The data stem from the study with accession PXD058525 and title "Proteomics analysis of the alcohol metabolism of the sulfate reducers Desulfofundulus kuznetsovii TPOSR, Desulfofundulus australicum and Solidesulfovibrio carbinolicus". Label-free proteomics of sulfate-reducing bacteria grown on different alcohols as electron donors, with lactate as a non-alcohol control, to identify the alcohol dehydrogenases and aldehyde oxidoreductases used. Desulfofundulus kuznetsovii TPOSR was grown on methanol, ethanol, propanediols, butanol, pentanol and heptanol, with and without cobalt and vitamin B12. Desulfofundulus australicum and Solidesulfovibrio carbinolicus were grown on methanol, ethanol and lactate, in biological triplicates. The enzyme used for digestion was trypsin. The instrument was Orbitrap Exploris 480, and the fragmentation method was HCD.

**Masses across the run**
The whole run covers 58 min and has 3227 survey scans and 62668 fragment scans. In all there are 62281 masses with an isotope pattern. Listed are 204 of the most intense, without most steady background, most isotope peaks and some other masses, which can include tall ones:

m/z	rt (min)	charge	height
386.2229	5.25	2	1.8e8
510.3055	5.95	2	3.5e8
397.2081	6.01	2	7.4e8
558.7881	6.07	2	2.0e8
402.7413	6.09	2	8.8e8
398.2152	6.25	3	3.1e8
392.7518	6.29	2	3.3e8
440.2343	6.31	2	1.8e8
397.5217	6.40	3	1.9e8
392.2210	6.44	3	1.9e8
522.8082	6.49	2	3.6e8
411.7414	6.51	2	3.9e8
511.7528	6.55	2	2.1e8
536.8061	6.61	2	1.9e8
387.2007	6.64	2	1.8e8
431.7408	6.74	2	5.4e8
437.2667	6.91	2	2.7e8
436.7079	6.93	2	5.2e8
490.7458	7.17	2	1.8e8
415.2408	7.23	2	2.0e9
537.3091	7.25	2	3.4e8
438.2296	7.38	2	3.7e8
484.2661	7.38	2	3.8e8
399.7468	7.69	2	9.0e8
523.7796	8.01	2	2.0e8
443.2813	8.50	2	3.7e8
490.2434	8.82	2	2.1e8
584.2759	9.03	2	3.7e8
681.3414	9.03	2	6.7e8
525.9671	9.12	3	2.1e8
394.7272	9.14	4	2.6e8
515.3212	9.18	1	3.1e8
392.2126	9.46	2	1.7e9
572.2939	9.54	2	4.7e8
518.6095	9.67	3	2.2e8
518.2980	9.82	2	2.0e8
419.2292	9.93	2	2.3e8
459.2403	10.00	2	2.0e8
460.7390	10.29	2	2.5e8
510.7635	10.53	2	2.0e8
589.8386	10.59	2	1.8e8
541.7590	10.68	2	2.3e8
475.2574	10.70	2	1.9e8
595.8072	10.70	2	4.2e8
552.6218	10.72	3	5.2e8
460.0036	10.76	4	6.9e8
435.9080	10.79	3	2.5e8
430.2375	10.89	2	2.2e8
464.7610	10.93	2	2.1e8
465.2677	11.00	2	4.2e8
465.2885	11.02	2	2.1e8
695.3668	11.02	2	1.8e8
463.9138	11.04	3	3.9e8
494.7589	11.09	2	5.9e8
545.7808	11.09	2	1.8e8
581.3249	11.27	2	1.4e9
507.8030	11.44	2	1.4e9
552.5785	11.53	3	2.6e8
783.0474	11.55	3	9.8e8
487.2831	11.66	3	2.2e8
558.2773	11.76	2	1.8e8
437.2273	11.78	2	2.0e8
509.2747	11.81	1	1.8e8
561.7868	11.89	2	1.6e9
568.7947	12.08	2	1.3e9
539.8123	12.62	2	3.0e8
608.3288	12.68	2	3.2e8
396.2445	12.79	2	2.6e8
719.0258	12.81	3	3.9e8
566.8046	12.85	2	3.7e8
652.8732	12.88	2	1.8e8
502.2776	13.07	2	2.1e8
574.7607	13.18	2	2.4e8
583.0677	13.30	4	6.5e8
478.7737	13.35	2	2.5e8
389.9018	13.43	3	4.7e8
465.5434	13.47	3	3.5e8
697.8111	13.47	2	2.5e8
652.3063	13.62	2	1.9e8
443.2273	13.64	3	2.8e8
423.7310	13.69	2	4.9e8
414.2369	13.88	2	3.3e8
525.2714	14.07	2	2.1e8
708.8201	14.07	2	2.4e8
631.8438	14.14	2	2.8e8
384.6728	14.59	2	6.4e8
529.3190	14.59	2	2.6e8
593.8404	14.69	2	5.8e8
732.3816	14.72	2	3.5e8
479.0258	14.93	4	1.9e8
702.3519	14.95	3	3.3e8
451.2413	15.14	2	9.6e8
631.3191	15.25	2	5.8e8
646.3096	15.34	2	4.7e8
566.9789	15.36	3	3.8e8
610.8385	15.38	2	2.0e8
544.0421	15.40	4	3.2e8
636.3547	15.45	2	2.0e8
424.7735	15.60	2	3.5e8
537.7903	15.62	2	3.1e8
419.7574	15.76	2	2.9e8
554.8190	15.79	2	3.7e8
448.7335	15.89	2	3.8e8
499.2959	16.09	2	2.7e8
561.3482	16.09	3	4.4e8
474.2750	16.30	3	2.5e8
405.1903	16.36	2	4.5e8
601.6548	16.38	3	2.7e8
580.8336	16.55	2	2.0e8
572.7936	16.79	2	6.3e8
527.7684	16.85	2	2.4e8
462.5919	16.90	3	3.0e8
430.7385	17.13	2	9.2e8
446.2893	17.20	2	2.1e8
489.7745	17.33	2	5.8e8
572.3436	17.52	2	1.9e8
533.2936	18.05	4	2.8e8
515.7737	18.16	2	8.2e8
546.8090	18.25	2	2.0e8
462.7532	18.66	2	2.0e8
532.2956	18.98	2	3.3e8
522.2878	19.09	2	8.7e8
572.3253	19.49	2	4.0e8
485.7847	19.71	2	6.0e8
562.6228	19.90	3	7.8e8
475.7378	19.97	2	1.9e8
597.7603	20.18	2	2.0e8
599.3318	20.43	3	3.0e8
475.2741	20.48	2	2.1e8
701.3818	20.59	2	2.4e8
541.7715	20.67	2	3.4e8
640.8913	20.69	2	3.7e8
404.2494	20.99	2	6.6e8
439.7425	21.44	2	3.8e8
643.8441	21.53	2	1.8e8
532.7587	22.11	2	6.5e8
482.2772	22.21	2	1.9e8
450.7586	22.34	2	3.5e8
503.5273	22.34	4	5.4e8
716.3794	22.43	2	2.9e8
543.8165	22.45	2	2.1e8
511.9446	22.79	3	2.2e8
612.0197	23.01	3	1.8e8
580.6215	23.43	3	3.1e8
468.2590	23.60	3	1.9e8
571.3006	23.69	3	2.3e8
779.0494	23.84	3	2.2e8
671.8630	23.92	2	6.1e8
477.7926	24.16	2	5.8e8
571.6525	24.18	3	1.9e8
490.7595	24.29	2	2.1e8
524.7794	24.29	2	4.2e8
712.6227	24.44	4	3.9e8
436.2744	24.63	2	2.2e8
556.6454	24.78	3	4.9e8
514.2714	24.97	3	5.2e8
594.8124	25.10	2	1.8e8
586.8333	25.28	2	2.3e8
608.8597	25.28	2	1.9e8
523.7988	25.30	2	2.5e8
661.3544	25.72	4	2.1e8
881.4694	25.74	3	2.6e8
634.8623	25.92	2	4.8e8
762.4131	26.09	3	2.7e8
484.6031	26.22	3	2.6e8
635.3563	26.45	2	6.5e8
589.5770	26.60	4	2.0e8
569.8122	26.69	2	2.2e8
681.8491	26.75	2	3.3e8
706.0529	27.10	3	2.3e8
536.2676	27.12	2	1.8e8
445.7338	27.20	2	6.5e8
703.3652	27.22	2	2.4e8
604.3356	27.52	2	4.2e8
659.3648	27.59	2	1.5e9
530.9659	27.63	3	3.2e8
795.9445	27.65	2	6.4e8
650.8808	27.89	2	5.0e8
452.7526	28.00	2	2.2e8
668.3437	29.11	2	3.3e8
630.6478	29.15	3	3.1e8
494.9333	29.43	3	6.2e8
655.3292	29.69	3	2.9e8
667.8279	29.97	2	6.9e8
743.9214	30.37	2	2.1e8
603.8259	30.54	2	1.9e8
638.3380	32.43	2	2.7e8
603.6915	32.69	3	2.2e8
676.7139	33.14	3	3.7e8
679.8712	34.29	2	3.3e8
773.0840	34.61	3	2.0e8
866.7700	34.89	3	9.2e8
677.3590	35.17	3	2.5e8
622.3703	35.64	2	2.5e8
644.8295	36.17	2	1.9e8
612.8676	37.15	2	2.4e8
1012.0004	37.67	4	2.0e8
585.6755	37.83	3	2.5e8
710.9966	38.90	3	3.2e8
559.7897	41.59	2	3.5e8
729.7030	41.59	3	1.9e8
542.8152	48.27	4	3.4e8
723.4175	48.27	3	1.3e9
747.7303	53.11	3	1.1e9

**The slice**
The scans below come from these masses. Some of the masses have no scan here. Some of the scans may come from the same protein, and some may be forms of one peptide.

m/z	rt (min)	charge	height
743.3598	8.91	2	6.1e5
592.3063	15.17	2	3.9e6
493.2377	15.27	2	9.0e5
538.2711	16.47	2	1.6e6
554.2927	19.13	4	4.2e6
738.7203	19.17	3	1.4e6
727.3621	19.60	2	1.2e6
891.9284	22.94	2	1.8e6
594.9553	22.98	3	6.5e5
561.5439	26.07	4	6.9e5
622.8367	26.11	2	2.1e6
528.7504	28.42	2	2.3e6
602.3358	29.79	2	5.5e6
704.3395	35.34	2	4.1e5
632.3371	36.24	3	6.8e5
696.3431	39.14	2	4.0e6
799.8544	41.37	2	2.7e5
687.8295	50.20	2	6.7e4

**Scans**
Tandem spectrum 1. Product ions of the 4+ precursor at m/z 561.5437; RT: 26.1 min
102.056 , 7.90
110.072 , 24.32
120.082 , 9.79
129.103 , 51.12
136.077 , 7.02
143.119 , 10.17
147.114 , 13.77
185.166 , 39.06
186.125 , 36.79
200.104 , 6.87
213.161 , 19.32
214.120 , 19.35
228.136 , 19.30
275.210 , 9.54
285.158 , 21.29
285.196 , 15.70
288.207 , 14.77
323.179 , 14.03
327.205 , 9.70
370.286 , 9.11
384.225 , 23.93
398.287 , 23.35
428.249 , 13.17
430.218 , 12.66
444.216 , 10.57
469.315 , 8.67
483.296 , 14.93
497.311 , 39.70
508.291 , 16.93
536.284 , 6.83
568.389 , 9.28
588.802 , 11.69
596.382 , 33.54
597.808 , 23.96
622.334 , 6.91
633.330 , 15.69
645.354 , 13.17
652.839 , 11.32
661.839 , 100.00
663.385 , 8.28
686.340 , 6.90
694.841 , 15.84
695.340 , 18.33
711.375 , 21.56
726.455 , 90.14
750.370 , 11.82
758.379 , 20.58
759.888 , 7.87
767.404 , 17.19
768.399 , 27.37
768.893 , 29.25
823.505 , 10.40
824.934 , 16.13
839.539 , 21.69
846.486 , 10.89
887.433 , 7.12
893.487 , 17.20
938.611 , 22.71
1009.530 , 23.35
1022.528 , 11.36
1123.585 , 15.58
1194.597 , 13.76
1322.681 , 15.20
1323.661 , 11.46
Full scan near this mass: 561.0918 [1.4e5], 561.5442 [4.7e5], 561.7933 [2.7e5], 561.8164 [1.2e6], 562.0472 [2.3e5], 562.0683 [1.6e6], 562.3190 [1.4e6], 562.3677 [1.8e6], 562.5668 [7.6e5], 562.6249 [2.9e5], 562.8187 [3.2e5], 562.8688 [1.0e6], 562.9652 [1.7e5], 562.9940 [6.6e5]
First choice: MREYLGHLATTDPLHGYLR
Estimated probability: 90%
Competing matches: none
From: Aminoglycoside phosphotransferase family protein (C3Y92_09350, A0A4P6HJX5, Solidesulfovibrio carbinolicus)
Fragment assignments: imm(E) 102.056 | imm(H) 110.072 | imm(Y) 136.077 | y2 288.207 | y5^2 323.179 | y7^2 428.249 | b7^2 444.216 | y4 508.291 | b9^2 536.284 | y11^2 622.334 | y5 645.354 | b12-NH3^2 686.340 | b12^2 694.841 | b12^2 13C 695.340 | b6 750.370 | y14-NH3^2 767.404 | b7 887.433
Further peaks fit a co-eluting peptide: IVGGVAVINVGAATETEMKEKK, charge 4, m/z 561.81; its peaks: y1 147.114 | b2 213.161 | y2 275.210 | b4 327.205 | b6 497.311 | b7 596.382 | y7 893.487 | y8 1022.528 | y9 1123.585 | y12 1322.681

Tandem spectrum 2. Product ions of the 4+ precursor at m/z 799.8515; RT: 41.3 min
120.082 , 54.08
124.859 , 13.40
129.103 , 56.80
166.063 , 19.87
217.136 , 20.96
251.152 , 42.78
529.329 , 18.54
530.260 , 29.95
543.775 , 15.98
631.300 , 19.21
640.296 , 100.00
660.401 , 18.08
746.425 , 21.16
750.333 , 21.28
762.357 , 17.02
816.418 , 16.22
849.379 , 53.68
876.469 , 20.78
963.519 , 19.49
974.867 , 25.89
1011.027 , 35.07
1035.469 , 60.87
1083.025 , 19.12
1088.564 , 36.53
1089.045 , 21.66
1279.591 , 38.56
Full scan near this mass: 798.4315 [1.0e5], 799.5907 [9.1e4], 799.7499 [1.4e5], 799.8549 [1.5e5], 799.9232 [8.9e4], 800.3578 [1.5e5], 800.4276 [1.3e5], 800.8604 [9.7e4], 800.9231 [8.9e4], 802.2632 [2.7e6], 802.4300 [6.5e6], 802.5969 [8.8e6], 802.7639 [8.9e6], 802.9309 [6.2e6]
First choice: no peptide assigned

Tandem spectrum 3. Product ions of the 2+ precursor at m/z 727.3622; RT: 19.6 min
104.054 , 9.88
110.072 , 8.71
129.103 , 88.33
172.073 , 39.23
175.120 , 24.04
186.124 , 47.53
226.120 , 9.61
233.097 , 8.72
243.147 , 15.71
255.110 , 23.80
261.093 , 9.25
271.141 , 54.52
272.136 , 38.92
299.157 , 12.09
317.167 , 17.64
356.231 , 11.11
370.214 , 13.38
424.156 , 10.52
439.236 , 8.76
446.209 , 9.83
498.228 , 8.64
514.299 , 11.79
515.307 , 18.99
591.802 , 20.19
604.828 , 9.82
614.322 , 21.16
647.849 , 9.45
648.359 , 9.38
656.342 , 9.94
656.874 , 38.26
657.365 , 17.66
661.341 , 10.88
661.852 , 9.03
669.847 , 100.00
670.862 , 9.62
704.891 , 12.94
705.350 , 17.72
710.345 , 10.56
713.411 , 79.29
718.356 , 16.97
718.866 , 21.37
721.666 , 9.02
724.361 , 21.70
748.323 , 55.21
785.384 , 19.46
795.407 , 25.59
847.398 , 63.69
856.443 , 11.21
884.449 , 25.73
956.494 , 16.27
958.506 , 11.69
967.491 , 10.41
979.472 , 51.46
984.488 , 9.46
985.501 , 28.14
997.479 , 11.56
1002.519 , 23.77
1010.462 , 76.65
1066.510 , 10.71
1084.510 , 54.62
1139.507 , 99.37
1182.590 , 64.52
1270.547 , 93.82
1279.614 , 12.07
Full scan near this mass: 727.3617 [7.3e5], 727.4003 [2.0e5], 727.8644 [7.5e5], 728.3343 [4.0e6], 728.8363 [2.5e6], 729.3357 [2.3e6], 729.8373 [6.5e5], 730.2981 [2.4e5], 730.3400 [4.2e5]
First choice: DRPETALMTTYR
Estimated probability: 70%
Competing matches: something unlisted (prob. 30%)
From: Probable molybdenum cofactor guanylyltransferase (mobA, A0A4P6HJV4, Solidesulfovibrio carbinolicus), if the peptide is right
Fragment assignments: imm(M) 104.054 | y1 175.120 | b2-NH3 255.110 | b2 272.136 | y3 439.236 | b4 498.228 | y10^2 591.802 | y11-NH3^2 661.341 | y11^2 669.847 | p-H2O^2 718.356 | y8 956.494 | b9-H2O 997.479 | y10 1182.590 | b11 1279.614

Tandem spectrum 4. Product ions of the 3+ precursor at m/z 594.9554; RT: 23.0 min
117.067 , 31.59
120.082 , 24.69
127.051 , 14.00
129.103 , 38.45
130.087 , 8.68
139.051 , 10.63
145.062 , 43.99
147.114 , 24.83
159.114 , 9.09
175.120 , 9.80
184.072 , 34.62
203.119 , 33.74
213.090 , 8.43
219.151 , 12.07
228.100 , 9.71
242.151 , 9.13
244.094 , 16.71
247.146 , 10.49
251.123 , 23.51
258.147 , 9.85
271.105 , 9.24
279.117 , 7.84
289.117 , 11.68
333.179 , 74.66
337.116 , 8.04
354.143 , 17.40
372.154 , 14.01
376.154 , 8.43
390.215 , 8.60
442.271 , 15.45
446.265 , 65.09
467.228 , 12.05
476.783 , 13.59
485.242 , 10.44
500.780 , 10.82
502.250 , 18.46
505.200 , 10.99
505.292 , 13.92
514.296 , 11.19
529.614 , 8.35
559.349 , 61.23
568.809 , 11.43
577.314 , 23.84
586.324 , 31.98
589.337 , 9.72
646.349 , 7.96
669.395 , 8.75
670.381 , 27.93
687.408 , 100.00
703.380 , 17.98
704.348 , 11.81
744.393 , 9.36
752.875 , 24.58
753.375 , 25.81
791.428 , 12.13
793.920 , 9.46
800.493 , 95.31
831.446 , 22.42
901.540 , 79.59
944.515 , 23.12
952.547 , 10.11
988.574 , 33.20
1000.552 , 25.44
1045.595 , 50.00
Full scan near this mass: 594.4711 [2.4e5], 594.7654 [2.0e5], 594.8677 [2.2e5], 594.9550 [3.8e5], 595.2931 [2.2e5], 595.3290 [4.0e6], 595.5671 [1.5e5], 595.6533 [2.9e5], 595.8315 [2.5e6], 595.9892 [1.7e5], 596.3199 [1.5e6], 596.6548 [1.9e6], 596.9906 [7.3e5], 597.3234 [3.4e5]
First choice: FMPDYEPEKAELASR
Estimated probability: 90%
Competing matches: none
From: succinate dehydrogenase (C3Y92_04765, A0A4P6HHJ3, Solidesulfovibrio carbinolicus)
Fragment assignments: imm(F) 120.082 | y1 175.120 | a2 251.123 | b2 279.117 | y9^2 500.780 | y13^3 502.250 | y12^2 704.348 | y13^2 752.875 | y13^2 13C 753.375 | y9 1000.552
Further peaks fit a co-eluting peptide: GSGSTLQILGEK, charge 2, m/z 595.33; its peaks: b2 145.062 | y1 147.114 | b4 289.117 | y3 333.179 | y4 446.265 | y5 559.349 | y6 687.408 | b8 744.393 | y7 800.493 | y8 901.540 | y9 988.574 | y10 1045.595

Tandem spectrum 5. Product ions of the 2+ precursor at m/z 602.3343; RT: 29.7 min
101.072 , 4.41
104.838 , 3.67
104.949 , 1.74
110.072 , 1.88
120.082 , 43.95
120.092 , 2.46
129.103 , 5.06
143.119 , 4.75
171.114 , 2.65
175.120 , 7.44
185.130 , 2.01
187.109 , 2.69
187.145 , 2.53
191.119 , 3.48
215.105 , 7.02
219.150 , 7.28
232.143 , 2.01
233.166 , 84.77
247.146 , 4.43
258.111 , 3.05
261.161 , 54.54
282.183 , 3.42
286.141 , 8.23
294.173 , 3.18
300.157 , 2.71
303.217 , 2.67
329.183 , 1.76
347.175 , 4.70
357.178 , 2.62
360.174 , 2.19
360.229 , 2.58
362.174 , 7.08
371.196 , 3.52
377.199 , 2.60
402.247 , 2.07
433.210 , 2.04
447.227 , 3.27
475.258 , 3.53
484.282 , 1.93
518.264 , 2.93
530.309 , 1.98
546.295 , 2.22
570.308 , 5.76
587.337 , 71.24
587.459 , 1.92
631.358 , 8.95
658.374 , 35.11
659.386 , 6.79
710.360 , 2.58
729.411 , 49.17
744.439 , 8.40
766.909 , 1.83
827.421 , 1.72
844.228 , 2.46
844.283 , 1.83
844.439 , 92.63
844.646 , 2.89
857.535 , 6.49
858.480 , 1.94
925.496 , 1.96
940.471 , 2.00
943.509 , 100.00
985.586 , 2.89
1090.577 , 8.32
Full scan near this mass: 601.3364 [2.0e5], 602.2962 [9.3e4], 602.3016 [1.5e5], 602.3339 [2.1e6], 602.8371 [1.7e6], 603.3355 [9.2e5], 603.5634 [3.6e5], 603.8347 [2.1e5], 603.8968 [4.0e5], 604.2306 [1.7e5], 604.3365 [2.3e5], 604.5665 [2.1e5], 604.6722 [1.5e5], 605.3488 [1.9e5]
First choice: LFVDAAPIAMR
Estimated probability: 99%
Competing matches: none
From: succinate dehydrogenase (C3Y92_04765, A0A4P6HHJ3, Solidesulfovibrio carbinolicus)
Fragment assignments: imm(F) 120.082 | y1 175.120 | internal IA 185.130 | internal VD-CO 187.109 | internal VD 215.105 | internal FV-CO 219.150 | a2 233.166 | internal FV 247.146 | internal DAA 258.111 | b2 261.161 | internal API 282.183 | internal VDA 286.141 | y5^2 294.173 | internal VDAA 357.178 | y3-NH3 360.174 | b3 360.229 | internal FVD 362.174 | y3 377.199 | internal FVDA 433.210 | b4 475.258 | b5 546.295 | y5-NH3 570.308 | y5 587.337 | y6 658.374 | y7 729.411 | y8 844.439 | y9-H2O 925.496 | y9 943.509 | y10 1090.577
Further peaks fit a co-eluting peptide: AFQLLTQVAGR, charge 2, m/z 602.35; its peaks: y2 232.143 | b3 347.175 | y4 402.247 | y5 530.309 | y6 631.358 | y7 744.439 | y9 985.586

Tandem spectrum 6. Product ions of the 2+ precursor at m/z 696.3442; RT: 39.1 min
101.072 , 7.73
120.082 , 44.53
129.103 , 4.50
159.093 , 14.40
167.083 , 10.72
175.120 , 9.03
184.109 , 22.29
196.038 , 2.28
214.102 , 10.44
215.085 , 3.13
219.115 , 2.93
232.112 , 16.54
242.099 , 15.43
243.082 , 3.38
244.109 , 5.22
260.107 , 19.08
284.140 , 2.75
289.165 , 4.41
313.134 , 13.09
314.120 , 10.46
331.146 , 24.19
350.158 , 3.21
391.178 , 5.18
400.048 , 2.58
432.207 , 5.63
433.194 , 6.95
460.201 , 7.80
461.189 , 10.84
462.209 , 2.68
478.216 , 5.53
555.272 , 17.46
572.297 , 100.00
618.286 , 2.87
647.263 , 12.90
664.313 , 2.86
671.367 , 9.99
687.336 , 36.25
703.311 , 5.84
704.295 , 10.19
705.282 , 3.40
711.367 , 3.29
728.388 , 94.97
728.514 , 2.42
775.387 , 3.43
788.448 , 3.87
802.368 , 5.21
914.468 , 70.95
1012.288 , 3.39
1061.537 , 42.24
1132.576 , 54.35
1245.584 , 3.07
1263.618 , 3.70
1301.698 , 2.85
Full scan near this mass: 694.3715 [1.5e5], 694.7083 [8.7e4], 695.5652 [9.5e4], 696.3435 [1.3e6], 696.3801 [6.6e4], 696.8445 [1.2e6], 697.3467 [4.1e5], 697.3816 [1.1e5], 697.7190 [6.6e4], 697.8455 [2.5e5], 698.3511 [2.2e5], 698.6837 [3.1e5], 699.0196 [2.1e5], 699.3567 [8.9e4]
First choice: QMAFWGVPWNR
Estimated probability: 99%
Competing matches: none
From: succinate dehydrogenase (C3Y92_04765, A0A4P6HHJ3, Solidesulfovibrio carbinolicus)
Fragment assignments: a1 101.072 | imm(F) 120.082 | imm(W) 159.093 | y1 175.120 | internal AF 219.115 | a2 232.112 | b2-H2O 242.099 | b2-NH3 243.082 | internal WG 244.109 | b2 260.107 | internal PW 284.140 | y2 289.165 | b3-H2O 313.134 | b3-NH3 314.120 | b3 331.146 | internal MAF 350.158 | internal FWG 391.178 | b4-H2O 460.201 | b4-NH3 461.189 | b4 478.216 | y4-NH3 555.272 | y4 572.297 | b5-NH3 647.263 | y5 671.367 | p-H2O^2 687.336 | b6-H2O 703.311 | b6-NH3 704.295 | y6-NH3 711.367 | y6 728.388 | b7-H2O 802.368 | y7 914.468 | y8 1061.537 | y9 1132.576 | y10 1263.618

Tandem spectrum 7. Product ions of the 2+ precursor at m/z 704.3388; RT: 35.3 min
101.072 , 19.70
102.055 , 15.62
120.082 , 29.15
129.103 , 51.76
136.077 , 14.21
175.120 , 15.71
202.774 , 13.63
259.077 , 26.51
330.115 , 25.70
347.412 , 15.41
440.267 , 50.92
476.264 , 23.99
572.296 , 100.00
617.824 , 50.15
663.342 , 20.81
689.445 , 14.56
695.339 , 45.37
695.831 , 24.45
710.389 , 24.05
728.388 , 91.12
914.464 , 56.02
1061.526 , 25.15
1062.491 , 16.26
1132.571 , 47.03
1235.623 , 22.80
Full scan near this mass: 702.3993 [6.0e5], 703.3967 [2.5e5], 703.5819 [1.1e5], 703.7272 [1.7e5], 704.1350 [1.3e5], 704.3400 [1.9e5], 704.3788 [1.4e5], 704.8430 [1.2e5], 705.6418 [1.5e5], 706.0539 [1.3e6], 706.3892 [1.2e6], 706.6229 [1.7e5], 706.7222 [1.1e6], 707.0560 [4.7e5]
Relative to scan 6, this peptide measures about 15.99 Da heavier. Recurring here: that scan's y1, y4, y6, y7, y8 and y9.
First choice: QM(ox)AFWGVPWNR
Estimated probability: 99%
Competing matches: none
From: succinate dehydrogenase (C3Y92_04765, A0A4P6HHJ3, Solidesulfovibrio carbinolicus)
Fragment assignments: a1 101.072 | imm(F) 120.082 | y1 175.120 | b2-NH3 259.077 | b3-NH3 330.115 | y4 572.296 | p-H2O^2 695.339 | p-NH3^2 695.831 | y6 728.388 | y7 914.464 | y8 1061.526 | y9 1132.571

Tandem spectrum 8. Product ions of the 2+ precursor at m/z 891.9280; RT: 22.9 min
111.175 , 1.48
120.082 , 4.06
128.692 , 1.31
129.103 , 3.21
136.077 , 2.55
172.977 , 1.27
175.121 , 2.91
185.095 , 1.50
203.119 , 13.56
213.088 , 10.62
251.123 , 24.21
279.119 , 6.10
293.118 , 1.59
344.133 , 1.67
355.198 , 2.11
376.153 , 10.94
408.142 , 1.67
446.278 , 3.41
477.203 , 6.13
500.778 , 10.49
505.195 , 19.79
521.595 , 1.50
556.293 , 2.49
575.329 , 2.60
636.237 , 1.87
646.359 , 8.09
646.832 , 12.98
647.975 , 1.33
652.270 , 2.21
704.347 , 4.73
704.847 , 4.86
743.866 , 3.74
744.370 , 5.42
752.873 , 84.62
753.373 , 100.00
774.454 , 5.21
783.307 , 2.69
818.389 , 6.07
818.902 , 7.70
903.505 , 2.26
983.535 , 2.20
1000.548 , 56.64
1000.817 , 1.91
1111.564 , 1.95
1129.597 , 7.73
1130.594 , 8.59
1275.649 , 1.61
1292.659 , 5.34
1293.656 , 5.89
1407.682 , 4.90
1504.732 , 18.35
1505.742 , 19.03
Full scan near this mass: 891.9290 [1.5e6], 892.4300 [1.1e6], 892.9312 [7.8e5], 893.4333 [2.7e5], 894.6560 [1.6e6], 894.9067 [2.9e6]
The same neutral mass as scan 4, at another charge and at about the same time. Recurring here: that scan's b2, y1, y9, y9^2, y12^2 and y13^2.
First choice: FMPDYEPEKAELASR
Estimated probability: 99%
Competing matches: none
From: succinate dehydrogenase (C3Y92_04765, A0A4P6HHJ3, Solidesulfovibrio carbinolicus)
Fragment assignments: imm(F) 120.082 | imm(Y) 136.077 | y1 175.121 | internal PD-CO 185.095 | internal PD 213.088 | a2 251.123 | b2 279.119 | internal YE 293.118 | internal MPD 344.133 | internal PEK 355.198 | internal PDY 376.153 | internal DYE 408.142 | y4 446.278 | y9^2 500.778 | internal PDYE 505.195 | y10-H2O^2 556.293 | y5 575.329 | y6 646.359 | y11^2 646.832 | y12^2 704.347 | y12^2 13C 704.847 | y13-H2O^2 743.866 | y13-NH3^2 744.370 | y13^2 752.873 | y13^2 13C 753.373 | y7 774.454 | b6 783.307 | y14^2 818.389 | y8 903.505 | y9-NH3 983.535 | y9 1000.548 | y10 1129.597 | y10 13C 1130.594 | y11-NH3 1275.649 | y11 1292.659 | y11 13C 1293.656 | y12 1407.682 | y13 1504.732 | y13 13C 1505.742

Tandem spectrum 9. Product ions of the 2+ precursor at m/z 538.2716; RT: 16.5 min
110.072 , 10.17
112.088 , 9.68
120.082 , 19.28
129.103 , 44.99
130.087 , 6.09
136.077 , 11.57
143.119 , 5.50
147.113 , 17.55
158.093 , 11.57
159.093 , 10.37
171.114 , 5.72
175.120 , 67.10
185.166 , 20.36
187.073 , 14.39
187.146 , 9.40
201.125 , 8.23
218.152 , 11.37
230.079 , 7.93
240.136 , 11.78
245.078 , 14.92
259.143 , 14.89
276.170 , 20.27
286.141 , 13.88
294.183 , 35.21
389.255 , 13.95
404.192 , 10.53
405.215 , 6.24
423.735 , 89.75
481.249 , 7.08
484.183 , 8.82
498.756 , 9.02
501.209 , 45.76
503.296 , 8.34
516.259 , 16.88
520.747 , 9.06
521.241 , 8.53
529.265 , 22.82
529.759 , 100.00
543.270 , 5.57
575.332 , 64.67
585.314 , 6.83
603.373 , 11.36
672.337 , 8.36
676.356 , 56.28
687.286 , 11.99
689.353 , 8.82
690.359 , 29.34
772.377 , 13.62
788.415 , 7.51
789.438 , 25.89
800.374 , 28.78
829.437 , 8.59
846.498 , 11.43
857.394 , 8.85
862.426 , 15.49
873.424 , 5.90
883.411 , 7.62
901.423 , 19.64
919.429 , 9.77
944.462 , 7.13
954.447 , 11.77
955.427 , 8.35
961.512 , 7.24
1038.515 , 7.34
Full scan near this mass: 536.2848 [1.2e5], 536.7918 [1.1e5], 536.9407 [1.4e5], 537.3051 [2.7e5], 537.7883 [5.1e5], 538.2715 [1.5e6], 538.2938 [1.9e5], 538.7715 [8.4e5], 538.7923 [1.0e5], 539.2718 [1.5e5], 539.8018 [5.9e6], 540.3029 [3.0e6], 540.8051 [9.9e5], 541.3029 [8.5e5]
First choice: NDRDWLTR
Estimated probability: 99%
Competing matches: none
From: succinate dehydrogenase (C3Y92_04765, A0A4P6HHJ3, Solidesulfovibrio carbinolicus)
Fragment assignments: imm(R-NH3) 112.088 | y1-NH3 158.093 | imm(W) 159.093 | y1 175.120 | b2 230.079 | y2-NH3 259.143 | y2 276.170 | y3 389.255 | y6^2 423.735 | y7^2 481.249 | b4-NH3 484.183 | b4 501.209 | p-H2O^2 529.265 | p-NH3^2 529.759 | y4 575.332 | b5 687.286 | y5 690.359 | a6 772.377 | b6 800.374 | y6-NH3 829.437 | a7 873.424 | b7-H2O 883.411 | b7 901.423 | y7-NH3 944.462

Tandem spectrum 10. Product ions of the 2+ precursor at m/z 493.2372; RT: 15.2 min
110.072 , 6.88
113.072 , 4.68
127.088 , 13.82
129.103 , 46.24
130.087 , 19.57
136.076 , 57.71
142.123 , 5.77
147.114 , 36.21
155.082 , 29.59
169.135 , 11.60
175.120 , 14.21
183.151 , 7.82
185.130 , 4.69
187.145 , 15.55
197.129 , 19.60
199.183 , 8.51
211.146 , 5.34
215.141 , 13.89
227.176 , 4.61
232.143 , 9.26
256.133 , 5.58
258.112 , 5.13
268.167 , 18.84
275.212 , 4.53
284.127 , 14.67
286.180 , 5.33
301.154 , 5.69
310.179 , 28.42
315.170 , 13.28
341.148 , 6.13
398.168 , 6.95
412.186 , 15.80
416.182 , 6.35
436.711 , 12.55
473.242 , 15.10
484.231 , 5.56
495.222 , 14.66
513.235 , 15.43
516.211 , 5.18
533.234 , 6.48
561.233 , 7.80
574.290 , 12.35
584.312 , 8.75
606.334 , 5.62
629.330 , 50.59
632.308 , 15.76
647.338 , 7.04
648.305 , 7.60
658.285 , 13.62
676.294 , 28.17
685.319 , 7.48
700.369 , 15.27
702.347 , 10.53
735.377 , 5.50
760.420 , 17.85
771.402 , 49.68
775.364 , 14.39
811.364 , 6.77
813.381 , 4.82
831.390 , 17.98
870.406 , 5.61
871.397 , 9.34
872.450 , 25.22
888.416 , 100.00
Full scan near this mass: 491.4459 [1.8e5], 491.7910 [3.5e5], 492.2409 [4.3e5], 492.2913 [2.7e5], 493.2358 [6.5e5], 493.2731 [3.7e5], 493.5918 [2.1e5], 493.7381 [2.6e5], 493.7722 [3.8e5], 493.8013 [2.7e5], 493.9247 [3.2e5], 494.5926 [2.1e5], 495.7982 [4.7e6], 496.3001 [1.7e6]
First choice: PGEQTYYK
Estimated probability: 99%
Competing matches: none
From: succinate dehydrogenase (C3Y92_04765, A0A4P6HHJ3, Solidesulfovibrio carbinolicus)
Fragment assignments: a2 127.088 | y1-H2O 129.103 | y1-NH3 130.087 | imm(Y) 136.076 | y1 147.114 | b2 155.082 | a3 256.133 | internal EQ 258.112 | b3 284.127 | y2 310.179 | b4 412.186 | internal GEQT 416.182 | y3 473.242 | p-H2O^2 484.231 | b5-H2O 495.222 | b5 513.235 | y4 574.290 | a6 648.305 | b6-H2O 658.285 | b6 676.294 | y5-NH3 685.319 | y5 702.347 | y6-H2O 813.381 | y6 831.390 | y7-H2O 870.406 | y7-NH3 871.397 | y7 888.416

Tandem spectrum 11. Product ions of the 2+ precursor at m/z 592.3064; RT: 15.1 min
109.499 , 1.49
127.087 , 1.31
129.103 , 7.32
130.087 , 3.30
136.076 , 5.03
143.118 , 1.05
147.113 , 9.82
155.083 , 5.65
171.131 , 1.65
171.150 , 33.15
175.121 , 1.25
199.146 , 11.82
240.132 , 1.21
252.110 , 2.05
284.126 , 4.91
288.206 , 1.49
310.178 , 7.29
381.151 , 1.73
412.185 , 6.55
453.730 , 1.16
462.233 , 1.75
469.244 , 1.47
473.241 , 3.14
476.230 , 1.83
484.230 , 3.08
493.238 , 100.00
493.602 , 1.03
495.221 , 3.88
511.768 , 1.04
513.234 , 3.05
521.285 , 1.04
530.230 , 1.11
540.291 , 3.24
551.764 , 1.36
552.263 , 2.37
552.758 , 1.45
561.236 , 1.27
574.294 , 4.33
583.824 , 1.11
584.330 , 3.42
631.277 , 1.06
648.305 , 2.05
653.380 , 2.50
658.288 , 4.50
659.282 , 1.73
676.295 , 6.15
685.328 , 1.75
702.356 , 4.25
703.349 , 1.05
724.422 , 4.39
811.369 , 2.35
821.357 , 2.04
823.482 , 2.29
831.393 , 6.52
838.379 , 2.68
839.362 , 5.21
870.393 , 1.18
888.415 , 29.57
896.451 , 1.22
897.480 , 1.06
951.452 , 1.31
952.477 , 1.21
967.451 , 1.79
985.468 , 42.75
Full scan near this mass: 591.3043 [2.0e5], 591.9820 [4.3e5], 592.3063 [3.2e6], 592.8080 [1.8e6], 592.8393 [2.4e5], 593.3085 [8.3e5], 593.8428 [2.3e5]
Compared with scan 10, the neutral mass is about 198.14 Da heavier. Shared peaks include scan 10's y1, y2, y3, y4, y5, y6 and y7.
First choice: VVPGEQTYYK
Estimated probability: 99%
Competing matches: none
From: succinate dehydrogenase (C3Y92_04765, A0A4P6HHJ3, Solidesulfovibrio carbinolicus)
Fragment assignments: internal PG-CO 127.087 | y1-H2O 129.103 | y1-NH3 130.087 | imm(Y) 136.076 | y1 147.113 | internal PG 155.083 | a2 171.150 | b2 199.146 | internal PGE 284.126 | y2 310.178 | internal PGEQ 412.185 | y3 473.241 | y8-H2O^2 484.230 | y8^2 493.238 | internal PGEQT 513.234 | y4 574.294 | internal PGEQTY 676.295 | y5-NH3 685.328 | y5 702.356 | y6 831.393 | y7 888.415 | y8-H2O 967.451 | y8 985.468
Further peaks fit a co-eluting peptide: NHEKEAEIVALAGHAGK, charge 3, m/z 591.98; its peaks: b2 252.110 | b3 381.151 | y6 540.291 | y7 653.380 | y9 823.482 | b7 838.379 | b8 951.452

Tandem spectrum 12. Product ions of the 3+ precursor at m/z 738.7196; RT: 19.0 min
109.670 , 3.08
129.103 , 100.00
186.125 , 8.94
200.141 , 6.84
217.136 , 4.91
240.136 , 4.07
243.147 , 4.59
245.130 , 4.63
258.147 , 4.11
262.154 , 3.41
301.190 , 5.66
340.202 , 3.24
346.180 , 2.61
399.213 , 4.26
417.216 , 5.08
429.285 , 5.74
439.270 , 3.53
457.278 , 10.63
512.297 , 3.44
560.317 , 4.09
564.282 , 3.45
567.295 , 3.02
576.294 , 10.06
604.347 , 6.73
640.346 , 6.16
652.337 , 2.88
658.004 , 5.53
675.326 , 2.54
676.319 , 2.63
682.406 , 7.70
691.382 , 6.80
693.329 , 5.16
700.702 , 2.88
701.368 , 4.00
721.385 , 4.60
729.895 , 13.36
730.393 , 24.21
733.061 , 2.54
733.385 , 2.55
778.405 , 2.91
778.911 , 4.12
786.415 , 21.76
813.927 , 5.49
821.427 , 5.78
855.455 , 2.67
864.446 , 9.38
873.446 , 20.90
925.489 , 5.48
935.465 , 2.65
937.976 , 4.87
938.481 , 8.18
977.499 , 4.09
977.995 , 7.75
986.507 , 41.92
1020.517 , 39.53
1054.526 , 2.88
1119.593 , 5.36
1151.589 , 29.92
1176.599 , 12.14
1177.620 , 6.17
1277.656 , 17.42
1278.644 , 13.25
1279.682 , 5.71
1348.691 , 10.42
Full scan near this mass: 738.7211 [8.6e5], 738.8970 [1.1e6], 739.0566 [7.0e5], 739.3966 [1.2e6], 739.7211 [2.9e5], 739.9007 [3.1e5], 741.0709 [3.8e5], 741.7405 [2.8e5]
First choice: GGKPFTAFEKPENEGLIHSR
Estimated probability: 99%
Competing matches: none
From: succinate dehydrogenase (C3Y92_04765, A0A4P6HHJ3, Solidesulfovibrio carbinolicus)
Fragment assignments: b3 243.147 | y2-NH3 245.130 | y2 262.154 | b4 340.202 | internal PFT 346.180 | y3 399.213 | internal PFTA 417.216 | y4 512.297 | internal PFTAF 564.282 | y10-H2O^2 567.295 | y10^2 576.294 | y11^2 640.346 | y17^3 658.004 | y6 682.406 | internal PFTAFE 693.329 | y18^3 700.702 | y13^2 778.405 | y13^2 13C 778.911 | y14^2 813.927 | y15-H2O^2 855.455 | y15^2 864.446 | y8 925.489 | b9 935.465 | y16^2 937.976 | y16^2 13C 938.481 | y17-H2O^2 977.499 | y17-NH3^2 977.995 | y17^2 986.507 | b19^2 1020.517 | y9 1054.526 | y10 1151.589 | y11 1279.682
Further peaks fit a co-eluting peptide: KATGVFSPENTLGR, charge 2, m/z 738.90; its peaks: b2 200.141 | b3 301.190 | b5 457.278 | y5 560.317 | b6 604.347 | b7 691.382 | y7 786.415 | y8 873.446 | y10 1119.593 | y12 1277.656 | y13 1348.691

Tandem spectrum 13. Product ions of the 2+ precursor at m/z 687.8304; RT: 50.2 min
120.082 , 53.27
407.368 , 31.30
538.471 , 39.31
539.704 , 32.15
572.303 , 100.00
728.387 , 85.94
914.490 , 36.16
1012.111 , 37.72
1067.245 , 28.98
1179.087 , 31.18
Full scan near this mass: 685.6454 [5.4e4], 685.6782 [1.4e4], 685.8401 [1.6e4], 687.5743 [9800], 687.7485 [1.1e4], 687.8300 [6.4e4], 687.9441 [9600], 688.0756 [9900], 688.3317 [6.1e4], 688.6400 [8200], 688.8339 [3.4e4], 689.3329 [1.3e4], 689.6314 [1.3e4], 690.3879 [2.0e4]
First choice: (pyro)-QMAFWGVPWNR
Estimated probability: 60%
Competing matches: something unlisted (prob. 40%)
From: succinate dehydrogenase (C3Y92_04765, A0A4P6HHJ3, Solidesulfovibrio carbinolicus), if the peptide is right
Fragment assignments: imm(F) 120.082 | y4 572.303 | y6 728.387

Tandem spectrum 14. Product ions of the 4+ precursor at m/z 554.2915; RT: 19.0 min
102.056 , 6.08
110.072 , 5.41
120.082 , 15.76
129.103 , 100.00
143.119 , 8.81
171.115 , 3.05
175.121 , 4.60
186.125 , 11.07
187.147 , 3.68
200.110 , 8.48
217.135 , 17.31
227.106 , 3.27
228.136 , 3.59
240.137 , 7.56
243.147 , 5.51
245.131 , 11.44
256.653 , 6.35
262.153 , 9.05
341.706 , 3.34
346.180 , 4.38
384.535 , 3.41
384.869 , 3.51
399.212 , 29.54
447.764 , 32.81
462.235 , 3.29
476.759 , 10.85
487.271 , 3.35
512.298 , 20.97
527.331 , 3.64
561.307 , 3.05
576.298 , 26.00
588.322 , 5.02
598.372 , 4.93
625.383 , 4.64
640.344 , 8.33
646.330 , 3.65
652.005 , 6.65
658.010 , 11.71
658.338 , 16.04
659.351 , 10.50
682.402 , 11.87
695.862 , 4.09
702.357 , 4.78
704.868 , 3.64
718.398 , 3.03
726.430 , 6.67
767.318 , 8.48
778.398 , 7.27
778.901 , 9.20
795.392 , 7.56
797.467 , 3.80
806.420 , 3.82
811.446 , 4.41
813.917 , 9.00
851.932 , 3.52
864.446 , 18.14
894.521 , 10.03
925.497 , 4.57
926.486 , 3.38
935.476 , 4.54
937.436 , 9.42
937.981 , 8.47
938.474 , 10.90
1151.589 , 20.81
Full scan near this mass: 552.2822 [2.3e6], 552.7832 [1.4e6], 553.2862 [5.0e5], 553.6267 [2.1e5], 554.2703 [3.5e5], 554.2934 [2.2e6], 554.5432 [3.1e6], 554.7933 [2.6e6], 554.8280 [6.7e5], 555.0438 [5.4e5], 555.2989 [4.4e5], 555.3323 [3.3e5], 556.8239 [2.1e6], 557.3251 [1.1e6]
Same neutral mass as scan 12, at another charge and at about the same time. Shared peaks include scan 12's y10, y10^2, y11^2, y13^2, y14^2, y15^2, y16^2 and y17^3.
First choice: GGKPFTAFEKPENEGLIHSR
Estimated probability: 99%
Competing matches: none
From: succinate dehydrogenase (C3Y92_04765, A0A4P6HHJ3, Solidesulfovibrio carbinolicus)
Fragment assignments: imm(E) 102.056 | imm(H) 110.072 | imm(F) 120.082 | internal GL-CO 143.119 | internal GL 171.115 | y1 175.121 | internal GK 186.125 | y3^2 200.110 | internal PF-CO 217.135 | internal PE 227.106 | y6^3 228.136 | b3 243.147 | internal PF 245.131 | y4^2 256.653 | y2 262.153 | y6^2 341.706 | internal PFT 346.180 | y10^3 384.535 | y10^3 13C 384.869 | y3 399.212 | b5 487.271 | y4 512.298 | y10^2 576.298 | b6 588.322 | y5 625.383 | y11^2 640.344 | y17^3 658.010 | b7 659.351 | y6 682.402 | y12-H2O^2 695.862 | b13^2 702.357 | y12^2 704.868 | y13^2 778.398 | y13^2 13C 778.901 | b15^2 795.392 | b8 806.420 | y7 811.446 | y14^2 813.917 | b16^2 851.932 | y15^2 864.446 | y8 925.497 | b9 935.476 | y16^2 937.981 | y10 1151.589
Further peaks fit a co-eluting peptide: LTPAQAAALPR, charge 2, m/z 554.83; its peaks: y5 527.331 | y6 598.372 | y7 726.430 | y8 797.467 | y9 894.521

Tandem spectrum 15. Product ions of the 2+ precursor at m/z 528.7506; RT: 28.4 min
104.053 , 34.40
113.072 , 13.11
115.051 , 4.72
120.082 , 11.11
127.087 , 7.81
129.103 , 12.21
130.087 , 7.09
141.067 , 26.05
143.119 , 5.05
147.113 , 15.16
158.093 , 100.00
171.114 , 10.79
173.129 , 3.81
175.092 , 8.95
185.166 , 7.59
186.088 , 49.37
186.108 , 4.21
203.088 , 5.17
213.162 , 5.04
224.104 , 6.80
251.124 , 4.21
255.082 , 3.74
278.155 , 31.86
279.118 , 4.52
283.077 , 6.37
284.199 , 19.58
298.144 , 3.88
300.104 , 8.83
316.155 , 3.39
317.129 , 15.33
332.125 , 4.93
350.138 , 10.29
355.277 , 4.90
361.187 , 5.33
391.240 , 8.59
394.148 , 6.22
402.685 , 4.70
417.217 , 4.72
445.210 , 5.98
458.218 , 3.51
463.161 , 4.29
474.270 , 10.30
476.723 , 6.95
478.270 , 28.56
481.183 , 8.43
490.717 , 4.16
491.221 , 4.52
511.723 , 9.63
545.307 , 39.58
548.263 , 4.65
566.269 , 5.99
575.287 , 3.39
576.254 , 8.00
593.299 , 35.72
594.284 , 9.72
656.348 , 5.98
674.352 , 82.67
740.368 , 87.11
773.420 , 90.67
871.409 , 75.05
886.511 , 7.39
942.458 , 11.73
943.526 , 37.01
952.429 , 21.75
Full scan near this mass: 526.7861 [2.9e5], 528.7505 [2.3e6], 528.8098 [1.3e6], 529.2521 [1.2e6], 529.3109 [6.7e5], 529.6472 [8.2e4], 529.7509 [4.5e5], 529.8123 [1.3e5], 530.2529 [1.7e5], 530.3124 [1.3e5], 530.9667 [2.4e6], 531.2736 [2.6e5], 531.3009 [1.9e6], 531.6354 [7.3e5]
First choice: NAMFDSIMK
Estimated probability: 99%
Competing matches: none
From: succinate dehydrogenase (C3Y92_04765, A0A4P6HHJ3, Solidesulfovibrio carbinolicus)
Fragment assignments: imm(M) 104.053 | imm(F) 120.082 | y1-H2O 129.103 | y1-NH3 130.087 | y1 147.113 | a2 158.093 | internal AM-CO 175.092 | b2 186.088 | internal AM 203.088 | internal MF-CO 251.124 | y2 278.155 | internal MF 279.118 | b3-NH3 300.104 | internal DSI 316.155 | b3 317.129 | internal FDS-H2O 332.125 | internal FDS 350.138 | y3 391.240 | internal MFD 394.148 | y4 478.270 | y5-H2O 575.287 | y5 593.299 | y6 740.368 | y7 871.409
Further peaks fit a co-eluting peptide: LGIVEALREG, charge 2, m/z 528.81; its peaks: b2 171.114 | b3 284.199 | y3 361.187 | y4 474.270 | y5 545.307 | y6 674.352 | y7 773.420 | y9 943.526

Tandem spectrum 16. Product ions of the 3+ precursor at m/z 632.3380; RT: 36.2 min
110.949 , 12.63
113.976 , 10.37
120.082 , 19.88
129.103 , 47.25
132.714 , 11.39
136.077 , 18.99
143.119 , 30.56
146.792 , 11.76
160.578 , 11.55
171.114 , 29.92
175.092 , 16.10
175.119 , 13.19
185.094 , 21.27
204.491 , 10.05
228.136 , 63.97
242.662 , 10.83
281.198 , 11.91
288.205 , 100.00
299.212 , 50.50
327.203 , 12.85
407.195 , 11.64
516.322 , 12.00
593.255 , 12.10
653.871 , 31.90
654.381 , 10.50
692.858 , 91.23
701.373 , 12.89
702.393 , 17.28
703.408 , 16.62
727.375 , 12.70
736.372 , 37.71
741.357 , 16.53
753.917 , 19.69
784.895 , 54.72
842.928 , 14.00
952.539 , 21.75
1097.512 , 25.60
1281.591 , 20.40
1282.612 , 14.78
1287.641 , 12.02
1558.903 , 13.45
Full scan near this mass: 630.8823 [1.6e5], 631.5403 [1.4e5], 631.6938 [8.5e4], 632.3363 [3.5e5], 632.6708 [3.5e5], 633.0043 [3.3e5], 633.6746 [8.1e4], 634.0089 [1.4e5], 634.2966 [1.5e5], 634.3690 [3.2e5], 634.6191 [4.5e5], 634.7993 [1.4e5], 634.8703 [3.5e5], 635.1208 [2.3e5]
First choice: GLGVPSPYGDHLWLDIR
Estimated probability: 99%
Competing matches: none
From: succinate dehydrogenase (C3Y92_04765, A0A4P6HHJ3, Solidesulfovibrio carbinolicus)
Fragment assignments: imm(Y) 136.077 | a2 143.119 | b2 171.114 | y1 175.119 | internal PS 185.094 | b3 228.136 | y2 288.205 | b4 327.203 | y4 516.322 | y11^2 692.858 | y5 702.393 | y12-H2O^2 727.375 | y12^2 736.372 | y13^2 784.895 | y7 952.539 | y10 1287.641

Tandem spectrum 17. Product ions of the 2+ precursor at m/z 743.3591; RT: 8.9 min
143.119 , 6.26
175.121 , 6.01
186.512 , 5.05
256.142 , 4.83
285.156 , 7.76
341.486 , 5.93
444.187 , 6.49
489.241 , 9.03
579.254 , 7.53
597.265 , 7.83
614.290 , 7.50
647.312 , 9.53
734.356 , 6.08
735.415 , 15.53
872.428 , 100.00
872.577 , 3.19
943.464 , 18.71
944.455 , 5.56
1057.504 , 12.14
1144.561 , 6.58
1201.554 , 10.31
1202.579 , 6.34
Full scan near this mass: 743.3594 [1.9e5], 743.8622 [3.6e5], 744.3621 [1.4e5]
First choice: GLNGSNAPQSAANER
Estimated probability: 99%
Competing matches: none
From: Aminoglycoside phosphotransferase family protein (C3Y92_09350, A0A4P6HJX5, Solidesulfovibrio carbinolicus)
Fragment assignments: a2 143.119 | y1 175.121 | b3 285.156 | y4 489.241 | b7-NH3 597.265 | b7 614.290 | y6 647.312 | p-H2O^2 734.356 | y8 872.428 | y9 943.464 | y10 1057.504 | y12 1201.554

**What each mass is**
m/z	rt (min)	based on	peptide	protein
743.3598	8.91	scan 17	GLNGSNAPQSAANER	Aminoglycoside phosphotransferase family protein (A0A4P6HJX5)
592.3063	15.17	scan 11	VVPGEQTYYK	succinate dehydrogenase (A0A4P6HHJ3)
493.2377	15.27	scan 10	PGEQTYYK	succinate dehydrogenase (A0A4P6HHJ3)
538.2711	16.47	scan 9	NDRDWLTR	succinate dehydrogenase (A0A4P6HHJ3)
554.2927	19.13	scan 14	GGKPFTAFEKPENEGLIHSR	succinate dehydrogenase (A0A4P6HHJ3)
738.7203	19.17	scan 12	GGKPFTAFEKPENEGLIHSR	succinate dehydrogenase (A0A4P6HHJ3)
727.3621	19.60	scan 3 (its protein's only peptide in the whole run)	DRPETALMTTYR (uncertain)	mobA, if the peptide is right (rests on one peptide)
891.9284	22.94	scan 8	FMPDYEPEKAELASR	succinate dehydrogenase (A0A4P6HHJ3)
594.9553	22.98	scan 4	FMPDYEPEKAELASR	succinate dehydrogenase (A0A4P6HHJ3)
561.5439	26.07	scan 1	MREYLGHLATTDPLHGYLR	Aminoglycoside phosphotransferase family protein (A0A4P6HJX5)
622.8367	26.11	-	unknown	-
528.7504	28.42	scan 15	NAMFDSIMK	succinate dehydrogenase (A0A4P6HHJ3)
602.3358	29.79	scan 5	LFVDAAPIAMR	succinate dehydrogenase (A0A4P6HHJ3)
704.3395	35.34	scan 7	QM(ox)AFWGVPWNR	succinate dehydrogenase (A0A4P6HHJ3)
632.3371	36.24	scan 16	GLGVPSPYGDHLWLDIR	succinate dehydrogenase (A0A4P6HHJ3)
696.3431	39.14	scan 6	QMAFWGVPWNR	succinate dehydrogenase (A0A4P6HHJ3)
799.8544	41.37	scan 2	unknown	-
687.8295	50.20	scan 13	(pyro)-QMAFWGVPWNR (uncertain)	succinate dehydrogenase (A0A4P6HHJ3), if the peptide is right

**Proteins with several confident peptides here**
- Scans 1 and 17: 2 peptides of Aminoglycoside phosphotransferase family protein (C3Y92_09350, A0A4P6HJX5, Solidesulfovibrio carbinolicus). These scans cover residues 1-19 and 68-82 of its 337 residues.
- Scans 4, 5, 6, 7, 8, 9, 10, 11, 12, 14, 15 and 16: 9 peptides of succinate dehydrogenase (C3Y92_04765, A0A4P6HHJ3, Solidesulfovibrio carbinolicus). These scans cover residues 88-139, 287-301, 315-331, 470-478 and 558-565 of its 607 residues. Scan 13 may belong here too.